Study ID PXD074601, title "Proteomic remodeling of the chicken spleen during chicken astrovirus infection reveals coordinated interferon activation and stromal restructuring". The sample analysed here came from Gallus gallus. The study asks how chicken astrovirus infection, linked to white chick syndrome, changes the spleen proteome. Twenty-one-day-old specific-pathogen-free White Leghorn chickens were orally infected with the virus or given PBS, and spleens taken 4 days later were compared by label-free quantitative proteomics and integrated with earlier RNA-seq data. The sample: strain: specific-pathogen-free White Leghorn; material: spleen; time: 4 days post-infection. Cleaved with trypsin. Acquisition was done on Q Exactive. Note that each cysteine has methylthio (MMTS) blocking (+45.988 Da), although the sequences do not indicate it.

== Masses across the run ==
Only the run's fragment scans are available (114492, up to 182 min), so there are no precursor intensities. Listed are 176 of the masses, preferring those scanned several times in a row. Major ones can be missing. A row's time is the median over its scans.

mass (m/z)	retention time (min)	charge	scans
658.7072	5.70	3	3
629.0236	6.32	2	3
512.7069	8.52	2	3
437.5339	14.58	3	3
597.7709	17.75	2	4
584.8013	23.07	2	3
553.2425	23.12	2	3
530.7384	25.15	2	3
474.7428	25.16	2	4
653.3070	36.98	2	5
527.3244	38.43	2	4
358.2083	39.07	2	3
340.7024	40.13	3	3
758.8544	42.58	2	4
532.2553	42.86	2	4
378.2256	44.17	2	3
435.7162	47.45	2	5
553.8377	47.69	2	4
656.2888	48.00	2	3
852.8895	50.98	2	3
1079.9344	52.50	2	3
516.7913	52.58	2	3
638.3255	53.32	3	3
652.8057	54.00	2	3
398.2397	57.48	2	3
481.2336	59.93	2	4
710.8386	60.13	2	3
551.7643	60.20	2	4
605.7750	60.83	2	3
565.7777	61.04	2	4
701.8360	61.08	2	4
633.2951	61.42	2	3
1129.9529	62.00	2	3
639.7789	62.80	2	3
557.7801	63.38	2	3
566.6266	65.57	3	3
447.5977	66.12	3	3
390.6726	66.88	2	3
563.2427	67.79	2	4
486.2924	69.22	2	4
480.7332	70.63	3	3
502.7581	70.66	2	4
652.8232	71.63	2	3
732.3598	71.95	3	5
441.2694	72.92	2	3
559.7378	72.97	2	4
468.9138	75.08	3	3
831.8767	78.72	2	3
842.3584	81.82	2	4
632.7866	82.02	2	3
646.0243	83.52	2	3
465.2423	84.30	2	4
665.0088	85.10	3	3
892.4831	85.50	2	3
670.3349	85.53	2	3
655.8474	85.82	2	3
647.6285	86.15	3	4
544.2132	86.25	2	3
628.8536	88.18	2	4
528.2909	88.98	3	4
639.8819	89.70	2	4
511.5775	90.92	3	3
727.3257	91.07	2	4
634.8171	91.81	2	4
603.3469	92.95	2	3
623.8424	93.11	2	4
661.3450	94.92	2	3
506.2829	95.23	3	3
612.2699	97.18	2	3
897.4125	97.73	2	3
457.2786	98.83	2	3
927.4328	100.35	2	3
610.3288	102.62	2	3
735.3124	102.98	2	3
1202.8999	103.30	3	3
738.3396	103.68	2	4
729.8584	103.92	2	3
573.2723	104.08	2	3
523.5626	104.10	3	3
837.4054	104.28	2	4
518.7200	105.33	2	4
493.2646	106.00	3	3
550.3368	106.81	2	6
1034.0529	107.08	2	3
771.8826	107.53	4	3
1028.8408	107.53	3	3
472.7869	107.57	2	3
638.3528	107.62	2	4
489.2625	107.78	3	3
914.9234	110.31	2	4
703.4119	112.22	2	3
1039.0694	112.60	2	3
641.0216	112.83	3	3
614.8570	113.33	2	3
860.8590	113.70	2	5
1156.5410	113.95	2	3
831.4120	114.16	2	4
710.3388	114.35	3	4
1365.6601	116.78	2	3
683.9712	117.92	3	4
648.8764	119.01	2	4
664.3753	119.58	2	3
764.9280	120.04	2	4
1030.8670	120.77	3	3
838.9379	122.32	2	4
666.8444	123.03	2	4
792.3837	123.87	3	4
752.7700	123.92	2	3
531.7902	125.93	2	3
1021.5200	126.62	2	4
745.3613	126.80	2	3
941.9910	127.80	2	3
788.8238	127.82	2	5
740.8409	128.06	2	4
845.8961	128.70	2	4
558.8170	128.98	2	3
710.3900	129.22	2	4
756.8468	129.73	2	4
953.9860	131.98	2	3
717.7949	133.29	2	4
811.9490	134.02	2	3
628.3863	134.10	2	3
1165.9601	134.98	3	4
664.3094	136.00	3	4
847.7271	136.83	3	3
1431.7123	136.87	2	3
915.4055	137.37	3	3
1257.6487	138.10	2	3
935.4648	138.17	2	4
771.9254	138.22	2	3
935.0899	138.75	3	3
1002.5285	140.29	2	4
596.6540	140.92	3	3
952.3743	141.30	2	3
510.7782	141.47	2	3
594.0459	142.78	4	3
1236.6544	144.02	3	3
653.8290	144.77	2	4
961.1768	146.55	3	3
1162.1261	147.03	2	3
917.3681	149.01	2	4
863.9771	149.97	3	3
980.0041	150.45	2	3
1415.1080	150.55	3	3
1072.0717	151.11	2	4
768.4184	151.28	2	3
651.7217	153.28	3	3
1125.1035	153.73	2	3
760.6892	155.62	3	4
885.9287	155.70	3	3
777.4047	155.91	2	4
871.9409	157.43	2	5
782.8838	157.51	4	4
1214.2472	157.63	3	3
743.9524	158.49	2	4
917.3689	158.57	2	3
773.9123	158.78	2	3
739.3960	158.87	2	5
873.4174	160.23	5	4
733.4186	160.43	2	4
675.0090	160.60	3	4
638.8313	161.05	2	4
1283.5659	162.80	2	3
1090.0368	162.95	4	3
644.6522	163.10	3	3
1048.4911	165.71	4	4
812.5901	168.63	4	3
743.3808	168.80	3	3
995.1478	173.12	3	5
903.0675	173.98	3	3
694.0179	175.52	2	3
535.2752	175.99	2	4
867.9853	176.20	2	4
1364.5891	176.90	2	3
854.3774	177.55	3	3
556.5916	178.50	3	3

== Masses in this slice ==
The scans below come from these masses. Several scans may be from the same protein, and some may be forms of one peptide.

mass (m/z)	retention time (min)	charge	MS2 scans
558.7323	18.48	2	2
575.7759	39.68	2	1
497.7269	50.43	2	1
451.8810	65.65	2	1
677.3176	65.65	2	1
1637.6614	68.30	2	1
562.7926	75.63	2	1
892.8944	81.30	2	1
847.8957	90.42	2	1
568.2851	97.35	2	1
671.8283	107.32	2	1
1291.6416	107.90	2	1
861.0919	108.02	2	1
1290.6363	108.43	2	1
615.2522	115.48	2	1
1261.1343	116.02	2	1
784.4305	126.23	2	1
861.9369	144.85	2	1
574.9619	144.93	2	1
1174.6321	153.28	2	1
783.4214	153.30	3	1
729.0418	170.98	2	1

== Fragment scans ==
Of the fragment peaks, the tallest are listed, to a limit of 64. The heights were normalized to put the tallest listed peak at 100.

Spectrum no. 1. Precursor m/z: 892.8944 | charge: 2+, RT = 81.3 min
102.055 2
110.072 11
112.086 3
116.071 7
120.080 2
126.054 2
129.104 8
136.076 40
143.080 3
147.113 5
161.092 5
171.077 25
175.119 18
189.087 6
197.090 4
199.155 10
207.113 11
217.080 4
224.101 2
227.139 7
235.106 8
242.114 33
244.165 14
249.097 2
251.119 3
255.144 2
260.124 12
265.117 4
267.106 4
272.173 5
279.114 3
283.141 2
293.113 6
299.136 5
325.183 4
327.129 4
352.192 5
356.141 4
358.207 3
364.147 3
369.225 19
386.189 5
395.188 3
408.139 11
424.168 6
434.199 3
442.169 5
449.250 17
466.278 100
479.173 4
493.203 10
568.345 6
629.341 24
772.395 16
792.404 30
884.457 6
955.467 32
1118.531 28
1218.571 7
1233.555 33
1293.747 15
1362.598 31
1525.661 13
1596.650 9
Ions assigned:
y1 +R: 175.12
y2 +P: 272.17
y3 +P: 369.23
y4 +P: 466.28
y5 +Y: 629.34
y6 +Y: 792.40
y7 +Y: 955.47
y8 +Y: 1118.53
y9 +D: 1233.56
y10 +E: 1362.60
y11 +Y: 1525.66
b2 +ST: 189.09
b3 +A: 260.12
y2-17: 255.14
y4-17: 449.25
b2-18: 171.08
b3-18: 242.11
a2: 161.09
internal AY-28: 207.11
internal AY: 235.11
internal YE-28: 265.12
internal YE: 293.11
internal YED: 408.14
immonium E: 102.06
immonium R-17: 112.09
immonium Y: 136.08
What it could be:
#1 STAYEDYYYYPPPR (0.99)

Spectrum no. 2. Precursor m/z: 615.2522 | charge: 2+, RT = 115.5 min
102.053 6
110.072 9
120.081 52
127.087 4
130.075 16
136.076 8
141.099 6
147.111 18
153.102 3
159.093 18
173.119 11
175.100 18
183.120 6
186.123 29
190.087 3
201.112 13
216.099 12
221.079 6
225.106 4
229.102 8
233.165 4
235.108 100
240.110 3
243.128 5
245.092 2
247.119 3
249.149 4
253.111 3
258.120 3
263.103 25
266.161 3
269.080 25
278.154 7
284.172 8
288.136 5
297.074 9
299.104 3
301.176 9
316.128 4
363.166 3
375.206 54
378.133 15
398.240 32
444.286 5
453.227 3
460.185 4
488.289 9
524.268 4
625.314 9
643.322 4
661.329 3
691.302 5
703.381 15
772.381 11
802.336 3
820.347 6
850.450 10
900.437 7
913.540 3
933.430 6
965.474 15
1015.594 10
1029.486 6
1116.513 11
Ions assigned:
y1 +K: 147.11
y2 +H: 284.17
y5 +YED: 691.30
y6 +E: 820.35
y7 +L: 933.43
b2 +CF: 297.07
y2-18: 266.16
y6-18: 802.34
a2: 269.08
immonium E: 102.05
immonium H: 110.07
immonium F: 120.08
immonium Y: 136.08
What it could be:
#1 CFLEYEDHK (0.80)

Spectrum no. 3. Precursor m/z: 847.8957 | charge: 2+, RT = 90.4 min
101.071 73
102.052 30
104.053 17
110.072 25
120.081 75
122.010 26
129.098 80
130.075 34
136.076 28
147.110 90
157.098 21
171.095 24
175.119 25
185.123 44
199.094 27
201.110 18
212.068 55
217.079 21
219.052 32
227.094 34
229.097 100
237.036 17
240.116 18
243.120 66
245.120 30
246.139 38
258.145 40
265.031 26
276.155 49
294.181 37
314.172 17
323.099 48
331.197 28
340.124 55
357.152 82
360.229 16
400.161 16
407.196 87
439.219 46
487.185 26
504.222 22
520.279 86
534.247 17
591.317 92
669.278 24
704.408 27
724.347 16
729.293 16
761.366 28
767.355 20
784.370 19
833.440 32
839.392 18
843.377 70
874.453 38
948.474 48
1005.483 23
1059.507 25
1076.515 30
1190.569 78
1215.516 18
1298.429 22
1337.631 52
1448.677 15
Ions assigned:
y1 +K: 147.11
y2 +E: 276.16
y3 +M: 407.20
y4 +L: 520.28
y5 +A: 591.32
y6 +I: 704.41
y7 +E: 833.44
y8 +D: 948.47
y9 +Q: 1076.52
y10 +N: 1190.57
y11 +F: 1337.63
b2 +NN: 229.10
b3 +Q: 357.15
b4 +F: 504.22
y2-18: 258.15
y9-17: 1059.51
y12-17: 1448.68
y12-18^2+: 724.35
b2-17: 212.07
b3-17: 340.12
b4-17: 487.19
b6-17: 729.29
internal EIA: 314.17
immonium Q: 101.07
immonium M: 104.05
immonium F: 120.08
What it could be:
#1 NNQFNQDEIALMEK at M+1 (0.99)

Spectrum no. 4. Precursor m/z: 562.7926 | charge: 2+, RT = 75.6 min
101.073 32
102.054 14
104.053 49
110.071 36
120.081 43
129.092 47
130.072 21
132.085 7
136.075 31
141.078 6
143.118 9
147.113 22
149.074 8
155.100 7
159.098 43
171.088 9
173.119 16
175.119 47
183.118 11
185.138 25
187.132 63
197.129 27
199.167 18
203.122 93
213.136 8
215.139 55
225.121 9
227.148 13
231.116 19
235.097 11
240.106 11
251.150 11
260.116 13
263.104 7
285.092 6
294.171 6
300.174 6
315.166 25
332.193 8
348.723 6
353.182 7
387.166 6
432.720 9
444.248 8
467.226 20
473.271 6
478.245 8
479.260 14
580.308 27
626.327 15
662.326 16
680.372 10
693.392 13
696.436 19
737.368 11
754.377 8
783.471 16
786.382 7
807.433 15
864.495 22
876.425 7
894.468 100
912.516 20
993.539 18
Ions assigned:
y1 +R: 175.12
y3 +YE: 467.23
y4 +L: 580.31
y5 +L: 693.39
y6 +N: 807.43
y7 +S: 894.47
y8 +V: 993.54
b2 +MV: 231.12
a2: 203.12
internal SNL: 315.17
immonium E: 102.05
immonium M: 104.05
immonium Y: 136.08
What it could be:
#1 MVSNLLYER (0.99)

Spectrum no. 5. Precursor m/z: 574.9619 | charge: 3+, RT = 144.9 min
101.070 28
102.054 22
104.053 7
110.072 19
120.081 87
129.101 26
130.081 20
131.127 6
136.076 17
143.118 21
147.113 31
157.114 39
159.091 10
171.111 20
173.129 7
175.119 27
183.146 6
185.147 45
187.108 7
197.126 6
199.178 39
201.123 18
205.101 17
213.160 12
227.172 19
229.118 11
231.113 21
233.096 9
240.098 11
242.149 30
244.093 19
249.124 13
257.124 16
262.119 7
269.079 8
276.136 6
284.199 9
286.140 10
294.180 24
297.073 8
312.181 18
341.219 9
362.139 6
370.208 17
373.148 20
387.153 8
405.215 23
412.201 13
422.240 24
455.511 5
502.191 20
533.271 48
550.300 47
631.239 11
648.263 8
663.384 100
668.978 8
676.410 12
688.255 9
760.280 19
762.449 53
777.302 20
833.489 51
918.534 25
Ions assigned:
y1 +K: 147.11
y2 +F: 294.18
y3 +Q: 422.24
y4 +Q: 550.30
y5 +L: 663.38
y6 +V: 762.45
y7 +A: 833.49
b7: 777.30
y1-18: 129.10
y3-17: 405.22
y4-17: 533.27
b3-18: 373.15
b4-18: 502.19
b5-18: 631.24
b6-18: 688.26
b7-17: 760.28
a1: 102.05
a2: 249.12
internal AV-28: 143.12
internal AV: 171.11
internal VL: 213.16
internal LQ: 242.15
internal NE: 244.09
internal QQ: 257.12
internal FN: 262.12
internal QF: 276.14
internal LAV: 284.20
internal VLQ: 341.22
internal LQQ: 370.21
internal EEGA: 387.15
immonium Q: 101.07
immonium F: 120.08
What it could be:
#1 EFNEEGALAVLQQFK (0.99)

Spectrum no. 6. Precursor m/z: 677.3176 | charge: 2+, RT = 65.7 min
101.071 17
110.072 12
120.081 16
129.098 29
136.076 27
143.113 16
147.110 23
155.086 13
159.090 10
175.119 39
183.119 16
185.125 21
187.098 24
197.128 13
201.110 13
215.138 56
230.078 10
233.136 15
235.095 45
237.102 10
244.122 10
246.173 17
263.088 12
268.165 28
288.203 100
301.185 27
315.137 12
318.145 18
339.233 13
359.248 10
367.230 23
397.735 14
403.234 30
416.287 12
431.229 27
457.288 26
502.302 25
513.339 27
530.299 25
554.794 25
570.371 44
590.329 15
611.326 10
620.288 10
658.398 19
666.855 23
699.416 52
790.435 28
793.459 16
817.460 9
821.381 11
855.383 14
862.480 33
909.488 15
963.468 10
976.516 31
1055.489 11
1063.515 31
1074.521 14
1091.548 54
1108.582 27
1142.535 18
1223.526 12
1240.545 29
Ions assigned:
y1 +K: 147.11
y3 +PG: 301.19
y4 +R: 457.29
y5 +I: 570.37
y6 +E: 699.42
y7 +Y: 862.48
y8 +N: 976.52
y9 +D: 1091.55
y10 +C: 1240.55
b2 +LC: 263.09
y9-17: 1074.52
y10-17: 1223.53
a2: 235.10
immonium Y: 136.08
What it could be:
#1 LCDNYEIRPGK (0.99)

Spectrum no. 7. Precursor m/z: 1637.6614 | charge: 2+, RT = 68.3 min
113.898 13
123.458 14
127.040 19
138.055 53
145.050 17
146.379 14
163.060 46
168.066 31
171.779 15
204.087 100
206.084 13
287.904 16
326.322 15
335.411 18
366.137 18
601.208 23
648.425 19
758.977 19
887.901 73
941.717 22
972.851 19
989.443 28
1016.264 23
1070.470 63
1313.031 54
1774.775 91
Ions assigned: none
What it could be: no confident match

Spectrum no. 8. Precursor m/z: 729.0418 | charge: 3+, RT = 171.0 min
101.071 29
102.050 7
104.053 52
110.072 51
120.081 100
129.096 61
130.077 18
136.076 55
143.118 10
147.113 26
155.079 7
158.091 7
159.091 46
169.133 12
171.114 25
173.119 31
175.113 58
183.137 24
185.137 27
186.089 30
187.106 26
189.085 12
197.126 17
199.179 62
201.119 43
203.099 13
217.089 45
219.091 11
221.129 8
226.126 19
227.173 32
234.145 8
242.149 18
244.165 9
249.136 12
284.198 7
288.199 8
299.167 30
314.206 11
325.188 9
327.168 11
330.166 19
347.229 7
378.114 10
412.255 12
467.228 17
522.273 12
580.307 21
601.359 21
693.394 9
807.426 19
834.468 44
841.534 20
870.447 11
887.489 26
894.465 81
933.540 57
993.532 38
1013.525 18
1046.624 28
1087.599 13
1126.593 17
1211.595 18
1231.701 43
Against scan 4, this peptide measures about 1060.53 Da heavier. Shared peaks include scan 4's y3, y4, y5, y6, y7 and y8.
Ions assigned:
y3 +YER: 467.23
y4 +L: 580.31
y5 +L: 693.39
y6 +N: 807.43
y7 +S: 894.47
y8 +V: 993.53
y10 +SM: 1211.60
b2 +QI: 242.15
y1-17: 158.09
b9-18^2+: 522.27
a1: 101.07
immonium M: 104.05
immonium F: 120.08
immonium Y: 136.08
What it could be:
#1 QIKPQTFMSMVSNLLYER (0.90)

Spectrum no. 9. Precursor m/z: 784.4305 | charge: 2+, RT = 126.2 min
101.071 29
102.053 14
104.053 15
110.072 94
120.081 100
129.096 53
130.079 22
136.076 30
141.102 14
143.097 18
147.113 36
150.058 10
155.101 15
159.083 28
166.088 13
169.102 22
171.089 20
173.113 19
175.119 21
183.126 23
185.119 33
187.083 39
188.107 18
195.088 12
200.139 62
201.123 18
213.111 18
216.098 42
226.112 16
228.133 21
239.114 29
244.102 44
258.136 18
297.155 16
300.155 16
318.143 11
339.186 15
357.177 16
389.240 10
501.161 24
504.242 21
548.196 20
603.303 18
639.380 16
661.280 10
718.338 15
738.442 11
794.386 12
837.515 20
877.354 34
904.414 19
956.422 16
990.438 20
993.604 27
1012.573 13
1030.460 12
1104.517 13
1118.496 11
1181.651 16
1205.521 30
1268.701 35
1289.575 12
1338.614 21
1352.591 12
Ions assigned:
y1 +K: 147.11
y3 +IE: 389.24
y5 +HI: 639.38
y6 +V: 738.44
y7 +V: 837.52
y9 +GV: 993.60
y11 +GM: 1181.65
y12 +S: 1268.70
b3 +DAI: 300.16
immonium E: 102.05
immonium M: 104.05
immonium H: 110.07
What it could be:
#1 DAISGMGVVVHIIEK (0.99)
Probable co-eluting peptide: NTFSQLSELHCDK (2+), giving b2 216.10, y4 548.20, y5 661.28, y7 877.35, y8 990.44, y9 1118.50, y10 1205.52, y11 1352.59

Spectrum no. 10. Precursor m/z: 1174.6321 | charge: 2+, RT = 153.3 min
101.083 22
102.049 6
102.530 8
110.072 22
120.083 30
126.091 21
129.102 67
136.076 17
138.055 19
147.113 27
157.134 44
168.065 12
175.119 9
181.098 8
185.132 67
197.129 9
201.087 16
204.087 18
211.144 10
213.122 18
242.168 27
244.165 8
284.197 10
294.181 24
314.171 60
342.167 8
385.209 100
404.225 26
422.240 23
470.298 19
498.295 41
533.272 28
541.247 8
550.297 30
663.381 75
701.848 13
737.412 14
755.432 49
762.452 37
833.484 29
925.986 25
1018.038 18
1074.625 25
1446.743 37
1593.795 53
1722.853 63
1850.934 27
Against scan 5, this peptide measures about 625.39 Da heavier. Shared peaks include scan 5's y1, y2, y3, y4, y5, y6 and y7.
Ions assigned:
y1 +K: 147.11
y2 +F: 294.18
y3 +Q: 422.24
y4 +Q: 550.30
y5 +L: 663.38
y6 +V: 762.45
y7 +A: 833.48
y10 +GAL: 1074.63
y13 +NEE: 1446.74
y15 +EF: 1722.85
y16 +K: 1850.93
y16^2+: 925.99
y18^2+ +AL: 1018.04
b2 +AI: 185.13
b3 +E: 314.17
b4 +A: 385.21
b5 +L: 498.30
b7 +KE: 755.43
b13^2+: 701.85
y1-18: 129.10
y4-17: 533.27
b7-18: 737.41
a2: 157.13
a5: 470.30
internal EA: 201.09
internal LAV: 284.20
immonium F: 120.08
What it could be:
#1 AIEALKEFNEEGALAVLQQFK (0.99)

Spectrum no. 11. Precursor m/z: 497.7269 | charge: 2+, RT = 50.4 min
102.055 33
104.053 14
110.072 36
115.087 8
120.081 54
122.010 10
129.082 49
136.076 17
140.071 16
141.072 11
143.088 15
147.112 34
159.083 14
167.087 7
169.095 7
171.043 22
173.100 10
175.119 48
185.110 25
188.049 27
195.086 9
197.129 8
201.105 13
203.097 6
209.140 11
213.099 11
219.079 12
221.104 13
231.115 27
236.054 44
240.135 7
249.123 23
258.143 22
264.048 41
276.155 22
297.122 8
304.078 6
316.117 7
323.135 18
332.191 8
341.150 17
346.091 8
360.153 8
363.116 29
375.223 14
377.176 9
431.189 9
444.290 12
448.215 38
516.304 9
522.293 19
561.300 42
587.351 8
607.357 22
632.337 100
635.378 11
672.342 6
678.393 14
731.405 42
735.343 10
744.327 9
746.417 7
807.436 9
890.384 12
Ions assigned:
y1 +R: 175.12
y3 +SD: 377.18
y4 +A: 448.22
y5 +I: 561.30
y6 +A: 632.34
y7 +V: 731.41
b2 +NC: 264.05
b3 +V: 363.12
y3-17: 360.15
y4-17: 431.19
b3-17: 346.09
a2: 236.05
What it could be:
#1 NCVAIASDR (0.99)

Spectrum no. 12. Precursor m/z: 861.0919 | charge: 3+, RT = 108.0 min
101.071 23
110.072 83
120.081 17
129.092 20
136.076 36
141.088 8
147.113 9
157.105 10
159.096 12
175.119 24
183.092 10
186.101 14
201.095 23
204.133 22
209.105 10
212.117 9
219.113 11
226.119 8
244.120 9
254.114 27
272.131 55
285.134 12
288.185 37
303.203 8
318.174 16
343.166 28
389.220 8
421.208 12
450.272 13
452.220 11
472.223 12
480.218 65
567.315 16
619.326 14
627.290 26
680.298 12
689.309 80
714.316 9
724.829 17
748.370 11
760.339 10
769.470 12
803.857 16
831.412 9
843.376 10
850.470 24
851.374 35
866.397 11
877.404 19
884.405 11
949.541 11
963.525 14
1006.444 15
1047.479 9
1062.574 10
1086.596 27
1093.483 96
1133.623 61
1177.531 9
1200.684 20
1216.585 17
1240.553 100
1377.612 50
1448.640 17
Ions assigned:
y1 +K: 147.11
y2 +G: 204.13
y3 +V: 303.20
y4 +F: 450.27
y8: 850.47
y9 +V: 949.54
y11 +PS: 1133.62
y11^2+: 567.32
b5: 472.22
b10: 1047.48
b7-18: 680.30
b9-18: 866.40
immonium Q: 101.07
immonium F: 120.08
immonium Y: 136.08
What it could be:
#1 YGGPPPESVYSGQQPSVGTEIFVGK at M+1 (0.85)

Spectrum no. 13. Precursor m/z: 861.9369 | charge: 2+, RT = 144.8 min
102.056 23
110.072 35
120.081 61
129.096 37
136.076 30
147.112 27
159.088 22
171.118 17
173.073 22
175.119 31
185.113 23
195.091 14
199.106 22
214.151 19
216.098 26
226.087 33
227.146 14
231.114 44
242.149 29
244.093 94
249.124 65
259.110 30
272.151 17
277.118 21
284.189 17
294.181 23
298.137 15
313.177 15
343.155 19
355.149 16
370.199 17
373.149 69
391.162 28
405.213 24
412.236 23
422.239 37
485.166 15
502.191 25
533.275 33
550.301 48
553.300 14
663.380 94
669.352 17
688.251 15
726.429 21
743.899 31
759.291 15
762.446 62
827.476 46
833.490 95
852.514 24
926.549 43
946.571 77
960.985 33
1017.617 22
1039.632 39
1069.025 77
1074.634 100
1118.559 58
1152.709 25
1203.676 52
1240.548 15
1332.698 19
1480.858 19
The same neutral mass as scan 5, at another charge and at about the same time. Shared peaks include that scan's y1, y2, y3, y4, y5, y6 and y7.
Ions assigned:
y1 +K: 147.11
y2 +F: 294.18
y3 +Q: 422.24
y4 +Q: 550.30
y5 +L: 663.38
y6 +V: 762.45
y7 +A: 833.49
y8 +L: 946.57
y9 +A: 1017.62
y10 +G: 1074.63
y11 +E: 1203.68
y12 +E: 1332.70
b2 +EF: 277.12
b3 +N: 391.16
y3-17: 405.21
y4-17: 533.28
b2-18: 259.11
b3-18: 373.15
b4-18: 502.19
b6-18: 688.25
b7-18: 759.29
a1: 102.06
a2: 249.12
internal NE-28: 216.10
internal LQ: 242.15
internal NE: 244.09
immonium F: 120.08
What it could be:
#1 EFNEEGALAVLQQFK (0.99)

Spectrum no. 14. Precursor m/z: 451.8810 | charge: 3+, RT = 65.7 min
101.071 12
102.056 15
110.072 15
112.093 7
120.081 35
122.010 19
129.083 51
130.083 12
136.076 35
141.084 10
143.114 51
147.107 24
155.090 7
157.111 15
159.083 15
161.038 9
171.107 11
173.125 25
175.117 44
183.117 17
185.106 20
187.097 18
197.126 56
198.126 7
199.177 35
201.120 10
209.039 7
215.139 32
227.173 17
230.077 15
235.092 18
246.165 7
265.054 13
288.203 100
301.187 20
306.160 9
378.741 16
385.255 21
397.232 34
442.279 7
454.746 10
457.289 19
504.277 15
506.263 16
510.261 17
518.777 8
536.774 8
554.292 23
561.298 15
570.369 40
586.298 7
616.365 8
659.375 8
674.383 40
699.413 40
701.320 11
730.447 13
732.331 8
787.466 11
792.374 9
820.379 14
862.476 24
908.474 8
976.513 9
Same neutral mass as scan 6, at another charge and at about the same time. The peaks in common include that scan's y3, y4, y5, y6, y7 and y8.
Ions assigned:
y3 +PGK: 301.19
y4 +R: 457.29
y5 +I: 570.37
y6 +E: 699.41
y7 +Y: 862.48
y8 +N: 976.51
a2: 235.09
immonium E: 102.06
immonium Y: 136.08
What it could be:
#1 LCDNYEIRPGK (0.99)

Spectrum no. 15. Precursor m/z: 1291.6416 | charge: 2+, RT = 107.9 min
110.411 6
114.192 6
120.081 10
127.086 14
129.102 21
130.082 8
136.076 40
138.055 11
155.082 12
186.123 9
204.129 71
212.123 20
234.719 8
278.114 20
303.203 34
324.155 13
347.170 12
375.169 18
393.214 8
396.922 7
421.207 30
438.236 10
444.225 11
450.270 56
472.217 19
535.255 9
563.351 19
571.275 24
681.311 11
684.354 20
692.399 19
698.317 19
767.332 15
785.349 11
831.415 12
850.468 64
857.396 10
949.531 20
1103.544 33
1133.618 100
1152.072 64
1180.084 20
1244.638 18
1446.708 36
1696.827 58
Ions assigned:
y3 +VGK: 303.20
y4 +F: 450.27
y5 +I: 563.35
y6 +E: 692.40
y8 +GT: 850.47
y9 +V: 949.53
y11 +PS: 1133.62
y16: 1696.83
y21^2+: 1103.54
y22^2+ +P: 1152.07
b3 +YGG: 278.11
b4 +P: 375.17
b5 +P: 472.22
b7 +PE: 698.32
b8 +S: 785.35
y1-18: 129.10
y2-18: 186.12
y12-17: 1244.64
b8-18: 767.33
a4: 347.17
a5: 444.23
internal GP-28: 127.09
internal GP: 155.08
internal PPE: 324.16
internal PPPE: 421.21
internal PSVGTE: 571.28
immonium F: 120.08
immonium Y: 136.08
What it could be:
#1 YGGPPPESVYSGQQPSVGTEIFVGK at M+2 (0.99)

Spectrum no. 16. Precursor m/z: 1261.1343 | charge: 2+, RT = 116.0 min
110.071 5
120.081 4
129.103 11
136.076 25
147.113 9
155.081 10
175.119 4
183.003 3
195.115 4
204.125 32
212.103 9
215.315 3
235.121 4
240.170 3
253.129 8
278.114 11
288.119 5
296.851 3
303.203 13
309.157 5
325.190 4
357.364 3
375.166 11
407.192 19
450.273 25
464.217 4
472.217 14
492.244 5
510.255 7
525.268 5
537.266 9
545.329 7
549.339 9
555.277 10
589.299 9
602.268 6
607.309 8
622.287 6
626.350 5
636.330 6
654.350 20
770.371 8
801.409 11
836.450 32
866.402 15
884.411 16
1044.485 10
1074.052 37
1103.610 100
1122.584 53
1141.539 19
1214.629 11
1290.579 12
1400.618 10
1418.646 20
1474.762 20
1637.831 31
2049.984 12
Ions assigned:
y1 +K: 147.11
y3 +VG: 303.20
y4 +F: 450.27
y5 +V: 549.34
y8 +GTE: 836.45
y11 +PGI: 1103.61
y15: 1474.76
y16 +Y: 1637.83
y21^2+: 1074.05
y22^2+ +P: 1122.58
b3 +YGG: 278.11
b4 +P: 375.17
b5 +P: 472.22
b9: 884.41
b13: 1290.58
b14 +Q: 1418.65
y1-18: 129.10
y12-17: 1214.63
b9-18: 866.40
internal GP: 155.08
internal GGP: 212.10
internal GTE: 288.12
internal GGPP: 309.16
internal PPPD: 407.19
internal PPDTV: 510.26
internal PGIGTE: 555.28
internal PPPDTV: 607.31
immonium F: 120.08
immonium Y: 136.08
What it could be:
#1 YGGPPPDTVYSGVQPGIGTEVFVGK (0.99)

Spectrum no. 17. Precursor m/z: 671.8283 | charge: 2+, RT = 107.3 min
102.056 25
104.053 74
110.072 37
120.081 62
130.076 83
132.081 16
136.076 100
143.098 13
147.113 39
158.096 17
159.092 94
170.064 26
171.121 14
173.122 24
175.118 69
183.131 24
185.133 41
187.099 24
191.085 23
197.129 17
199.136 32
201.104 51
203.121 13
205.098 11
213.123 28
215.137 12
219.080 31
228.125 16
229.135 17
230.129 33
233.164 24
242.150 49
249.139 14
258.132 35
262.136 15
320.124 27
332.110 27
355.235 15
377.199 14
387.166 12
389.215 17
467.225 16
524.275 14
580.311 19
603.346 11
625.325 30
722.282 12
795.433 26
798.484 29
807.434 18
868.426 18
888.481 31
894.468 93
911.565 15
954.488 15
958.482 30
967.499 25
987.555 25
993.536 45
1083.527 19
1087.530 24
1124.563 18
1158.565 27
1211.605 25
Relative to scan 4, the neutral mass is about 218.07 Da heavier. Recurring here: that scan's y1, y3, y4, y6, y7 and y8.
Ions assigned:
y1 +R: 175.12
y3 +YE: 467.23
y4 +L: 580.31
y6 +NL: 807.43
y7 +S: 894.47
y8 +V: 993.54
y9 +M: 1124.56
y10 +S: 1211.61
b2 +MS: 219.08
b3-18: 332.11
a2: 191.09
immonium E: 102.06
immonium M: 104.05
immonium Y: 136.08
What it could be:
#1 MSMVSNLLYER (0.99)

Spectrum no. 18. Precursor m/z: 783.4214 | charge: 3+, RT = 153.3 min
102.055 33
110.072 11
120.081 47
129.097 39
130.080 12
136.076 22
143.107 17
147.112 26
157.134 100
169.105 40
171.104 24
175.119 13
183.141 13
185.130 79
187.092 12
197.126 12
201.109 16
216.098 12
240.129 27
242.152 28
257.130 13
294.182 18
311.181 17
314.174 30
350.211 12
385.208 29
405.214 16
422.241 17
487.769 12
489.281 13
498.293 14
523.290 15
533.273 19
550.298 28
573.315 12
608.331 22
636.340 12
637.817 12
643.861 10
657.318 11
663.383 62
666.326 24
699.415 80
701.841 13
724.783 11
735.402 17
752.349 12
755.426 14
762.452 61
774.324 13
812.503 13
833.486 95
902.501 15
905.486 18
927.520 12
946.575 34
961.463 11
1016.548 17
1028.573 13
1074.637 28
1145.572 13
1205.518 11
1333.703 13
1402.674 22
The same neutral mass as scan 10, at another charge and at about the same time. The peaks in common include scan 10's y1, y2, y3, y4, y5, y6, y7 and y10.
Ions assigned:
y1 +K: 147.11
y2 +F: 294.18
y3 +Q: 422.24
y4 +Q: 550.30
y5 +L: 663.38
y6 +V: 762.45
y7 +A: 833.49
y8 +L: 946.58
y10 +GA: 1074.64
b2 +AI: 185.13
b3 +E: 314.17
b4 +A: 385.21
b5 +L: 498.29
b7 +KE: 755.43
b8 +F: 902.50
b9 +N: 1016.55
b10 +E: 1145.57
b11^2+ +E: 637.82
b12^2+ +G: 666.33
b13 +A: 1402.67
b13^2+: 701.84
y3-17: 405.21
y4-17: 533.27
b12-18^2+: 657.32
a2: 157.13
internal LQ: 242.15
immonium E: 102.06
immonium F: 120.08
What it could be:
#1 AIEALKEFNEEGALAVLQQFK (0.99)
Probable co-eluting peptide: VAPAPAVEAVPAAAAVAAAPVGTFTDIPISNIR (4+), giving y1 175.12, y4 489.28, y6 699.42, b8 735.40, y7 812.50, y9 1028.57

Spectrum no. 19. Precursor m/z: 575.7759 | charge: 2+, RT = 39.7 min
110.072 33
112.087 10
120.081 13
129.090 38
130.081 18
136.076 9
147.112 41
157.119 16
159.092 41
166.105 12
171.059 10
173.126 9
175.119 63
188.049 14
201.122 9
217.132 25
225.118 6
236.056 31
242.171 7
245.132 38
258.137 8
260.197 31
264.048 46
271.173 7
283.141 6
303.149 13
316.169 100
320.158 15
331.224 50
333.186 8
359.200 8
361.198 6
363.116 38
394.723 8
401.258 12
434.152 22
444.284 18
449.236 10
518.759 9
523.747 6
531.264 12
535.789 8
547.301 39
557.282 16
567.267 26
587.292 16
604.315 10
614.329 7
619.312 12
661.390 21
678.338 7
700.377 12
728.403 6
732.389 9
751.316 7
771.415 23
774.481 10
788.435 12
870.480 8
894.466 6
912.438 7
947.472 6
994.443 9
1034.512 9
Against scan 11, this peptide measures about 156.10 Da heavier. Recurring here: that scan's b2, b3 and y1. Moved by the same mass: scan 11's y4 to 604.32 (y5 here), y6 to 788.44 (y7 here).
Ions assigned:
y1 +R: 175.12
y2 +R: 331.22
y5 +ASD: 604.32
y6^2+ +I: 359.20
y7 +A: 788.44
y7^2+: 394.72
y9^2+ +CV: 518.76
b2 +NC: 264.05
b3 +V: 363.12
b4 +A: 434.15
y5-17: 587.29
y6-17: 700.38
y7-17: 771.42
y8-17: 870.48
a2: 236.06
parent-17^2+: 567.27
immonium R-17: 112.09
What it could be:
#1 NCVAIASDRR (0.99)

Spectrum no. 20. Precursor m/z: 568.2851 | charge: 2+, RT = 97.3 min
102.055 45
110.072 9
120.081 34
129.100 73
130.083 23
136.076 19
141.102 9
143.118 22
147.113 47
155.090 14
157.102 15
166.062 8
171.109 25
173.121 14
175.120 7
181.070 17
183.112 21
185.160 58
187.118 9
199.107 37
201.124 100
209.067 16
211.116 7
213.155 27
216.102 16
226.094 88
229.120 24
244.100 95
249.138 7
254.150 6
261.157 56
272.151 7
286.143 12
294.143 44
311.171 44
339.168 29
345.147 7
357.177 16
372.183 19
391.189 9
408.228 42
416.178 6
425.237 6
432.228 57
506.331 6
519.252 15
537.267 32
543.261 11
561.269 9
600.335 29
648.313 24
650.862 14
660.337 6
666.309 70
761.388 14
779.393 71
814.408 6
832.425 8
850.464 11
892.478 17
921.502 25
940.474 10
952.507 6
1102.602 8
Ions assigned:
y1 +K: 147.11
y2 +N: 261.16
y3 +F: 408.23
y4 +E: 537.27
y5 +E: 666.31
y6 +L: 779.39
y7 +I: 892.48
b3 +ENI: 357.18
y4-18: 519.25
y6-18: 761.39
b3-18: 339.17
a1: 102.06
immonium F: 120.08
What it could be:
#1 ENILEEFNK (0.99)

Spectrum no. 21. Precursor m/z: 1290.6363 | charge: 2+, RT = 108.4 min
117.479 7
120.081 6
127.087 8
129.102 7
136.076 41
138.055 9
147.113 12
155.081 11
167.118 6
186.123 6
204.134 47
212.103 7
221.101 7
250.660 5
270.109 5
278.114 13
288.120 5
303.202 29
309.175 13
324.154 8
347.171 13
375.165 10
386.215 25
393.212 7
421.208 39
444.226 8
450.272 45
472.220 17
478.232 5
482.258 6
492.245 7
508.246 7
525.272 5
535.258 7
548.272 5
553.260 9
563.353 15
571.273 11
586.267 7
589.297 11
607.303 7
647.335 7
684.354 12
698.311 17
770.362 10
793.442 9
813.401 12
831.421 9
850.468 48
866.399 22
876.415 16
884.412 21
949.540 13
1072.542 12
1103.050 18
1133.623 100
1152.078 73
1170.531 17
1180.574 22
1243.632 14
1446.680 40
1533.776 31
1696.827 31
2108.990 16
Ions assigned:
y1 +K: 147.11
y2 +G: 204.13
y3 +V: 303.20
y4 +F: 450.27
y5 +I: 563.35
y7 +TE: 793.44
y8 +G: 850.47
y9 +V: 949.54
y11 +PS: 1133.62
y15: 1533.78
y16 +Y: 1696.83
y22^2+: 1152.08
y23^2+ +G: 1180.57
b3 +YGG: 278.11
b4 +P: 375.17
b5 +P: 472.22
b7 +PE: 698.31
b9 +SV: 884.41
y1-18: 129.10
y2-18: 186.12
b9-18: 866.40
a4: 347.17
a5: 444.23
internal GP-28: 127.09
internal GP: 155.08
internal GGP: 212.10
internal GTE-18: 270.11
internal GTE: 288.12
internal PPE: 324.15
internal PPPE: 421.21
internal PSVGTE: 571.27
immonium F: 120.08
immonium Y: 136.08
What it could be:
#1 YGGPPPESVYSGQQPSVGTEIFVGK (0.99)

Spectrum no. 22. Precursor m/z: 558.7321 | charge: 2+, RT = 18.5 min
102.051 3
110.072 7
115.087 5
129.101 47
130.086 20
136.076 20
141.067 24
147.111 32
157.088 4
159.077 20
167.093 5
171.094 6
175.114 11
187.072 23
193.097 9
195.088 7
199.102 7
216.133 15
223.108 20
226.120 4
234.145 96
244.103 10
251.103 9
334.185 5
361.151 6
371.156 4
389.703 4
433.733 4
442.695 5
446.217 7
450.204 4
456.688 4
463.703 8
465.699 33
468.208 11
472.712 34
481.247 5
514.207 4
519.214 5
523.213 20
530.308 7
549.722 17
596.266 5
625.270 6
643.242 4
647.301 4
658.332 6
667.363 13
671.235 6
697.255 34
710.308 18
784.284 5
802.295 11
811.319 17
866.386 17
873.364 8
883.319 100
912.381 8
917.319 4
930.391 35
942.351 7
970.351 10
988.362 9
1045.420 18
Ions assigned:
y1 +K: 147.11
y2 +S: 234.15
y3 +D(na): 371.16
y4 +P: 468.21
y5 +Q: 596.27
y6 +N: 710.31
y7 +Y: 873.36
y8 +G: 930.39
y8^2+: 465.70
y9 +D: 1045.42
y9^2+: 523.21
b2 +AD: 187.07
b8: 883.32
b9 +S: 970.35
y1-18: 129.10
y1-17: 130.09
y2-18: 216.13
y8-18: 912.38
y9-18^2+: 514.21
a2: 159.08
a9: 942.35
parent-18^2+: 549.72
internal QP: 226.12
immonium Y: 136.08
What it could be:
#1 ADGYNQPDSK with a sodium ion in place of a proton (+21.982 Da) (unlocalised) (0.90)

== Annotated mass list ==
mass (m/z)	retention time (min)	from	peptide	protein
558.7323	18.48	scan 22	ADGYNQPDSK + a sodium ion in place of a proton (+21.982 Da) (site open)	HNRNPR
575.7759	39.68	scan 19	NCVAIASDRR	PSMB3
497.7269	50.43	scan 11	NCVAIASDR	PSMB3
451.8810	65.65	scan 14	LCDNYEIRPGK	HNRNPR
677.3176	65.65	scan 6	LCDNYEIRPGK	HNRNPR
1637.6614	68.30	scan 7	unlabelled	-
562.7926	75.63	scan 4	MVSNLLYER	PSMB3
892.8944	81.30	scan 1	STAYEDYYYYPPPR	HNRNPR
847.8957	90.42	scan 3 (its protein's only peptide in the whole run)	NNQFNQDEIALMEK at M+1	TNFAIP8 (rests on one peptide)
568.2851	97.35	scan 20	ENILEEFNK	HNRNPR
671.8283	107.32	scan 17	MSMVSNLLYER	PSMB3
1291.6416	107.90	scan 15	YGGPPPESVYSGQQPSVGTEIFVGK at M+2	SYNCRIP
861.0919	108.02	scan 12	YGGPPPESVYSGQQPSVGTEIFVGK at M+1	SYNCRIP
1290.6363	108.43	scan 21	YGGPPPESVYSGQQPSVGTEIFVGK	SYNCRIP
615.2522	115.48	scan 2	CFLEYEDHK (uncertain)	HNRNPR, if the peptide is right
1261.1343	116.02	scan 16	YGGPPPDTVYSGVQPGIGTEVFVGK	HNRNPR
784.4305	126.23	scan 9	DAISGMGVVVHIIEK	PSMB3
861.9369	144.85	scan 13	EFNEEGALAVLQQFK	SYNCRIP
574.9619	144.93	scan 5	EFNEEGALAVLQQFK	SYNCRIP
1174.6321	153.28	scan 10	AIEALKEFNEEGALAVLQQFK	SYNCRIP
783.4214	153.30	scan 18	AIEALKEFNEEGALAVLQQFK	SYNCRIP
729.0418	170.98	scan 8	QIKPQTFMSMVSNLLYER	PSMB3

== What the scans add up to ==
- Scans 1, 6, 14, 16, 20 and 22: 5 peptides of Heterogeneous nuclear ribonucleoprotein R (HNRNPR, A0A8V0YGA1). These scans cover residues 182-206, 260-270, 295-303, 463-476 and 610-619 of its 668 residues. Scan 2 may belong here too.
- Scans 4, 8, 9, 11, 17 and 19: 6 peptides of Proteasome subunit beta type-3 (PSMB3, A0A8V0ZNX9). These scans cover residues 330-339, 393-410 and 490-504 of its 517 residues.
- Scans 5, 10, 12, 13, 15, 18 and 21: 3 peptides of Synaptotagmin binding cytoplasmic RNA interacting protein (SYNCRIP, A0A3Q2UAF8). These scans cover residues 61-81 and 144-168 of its 623 residues.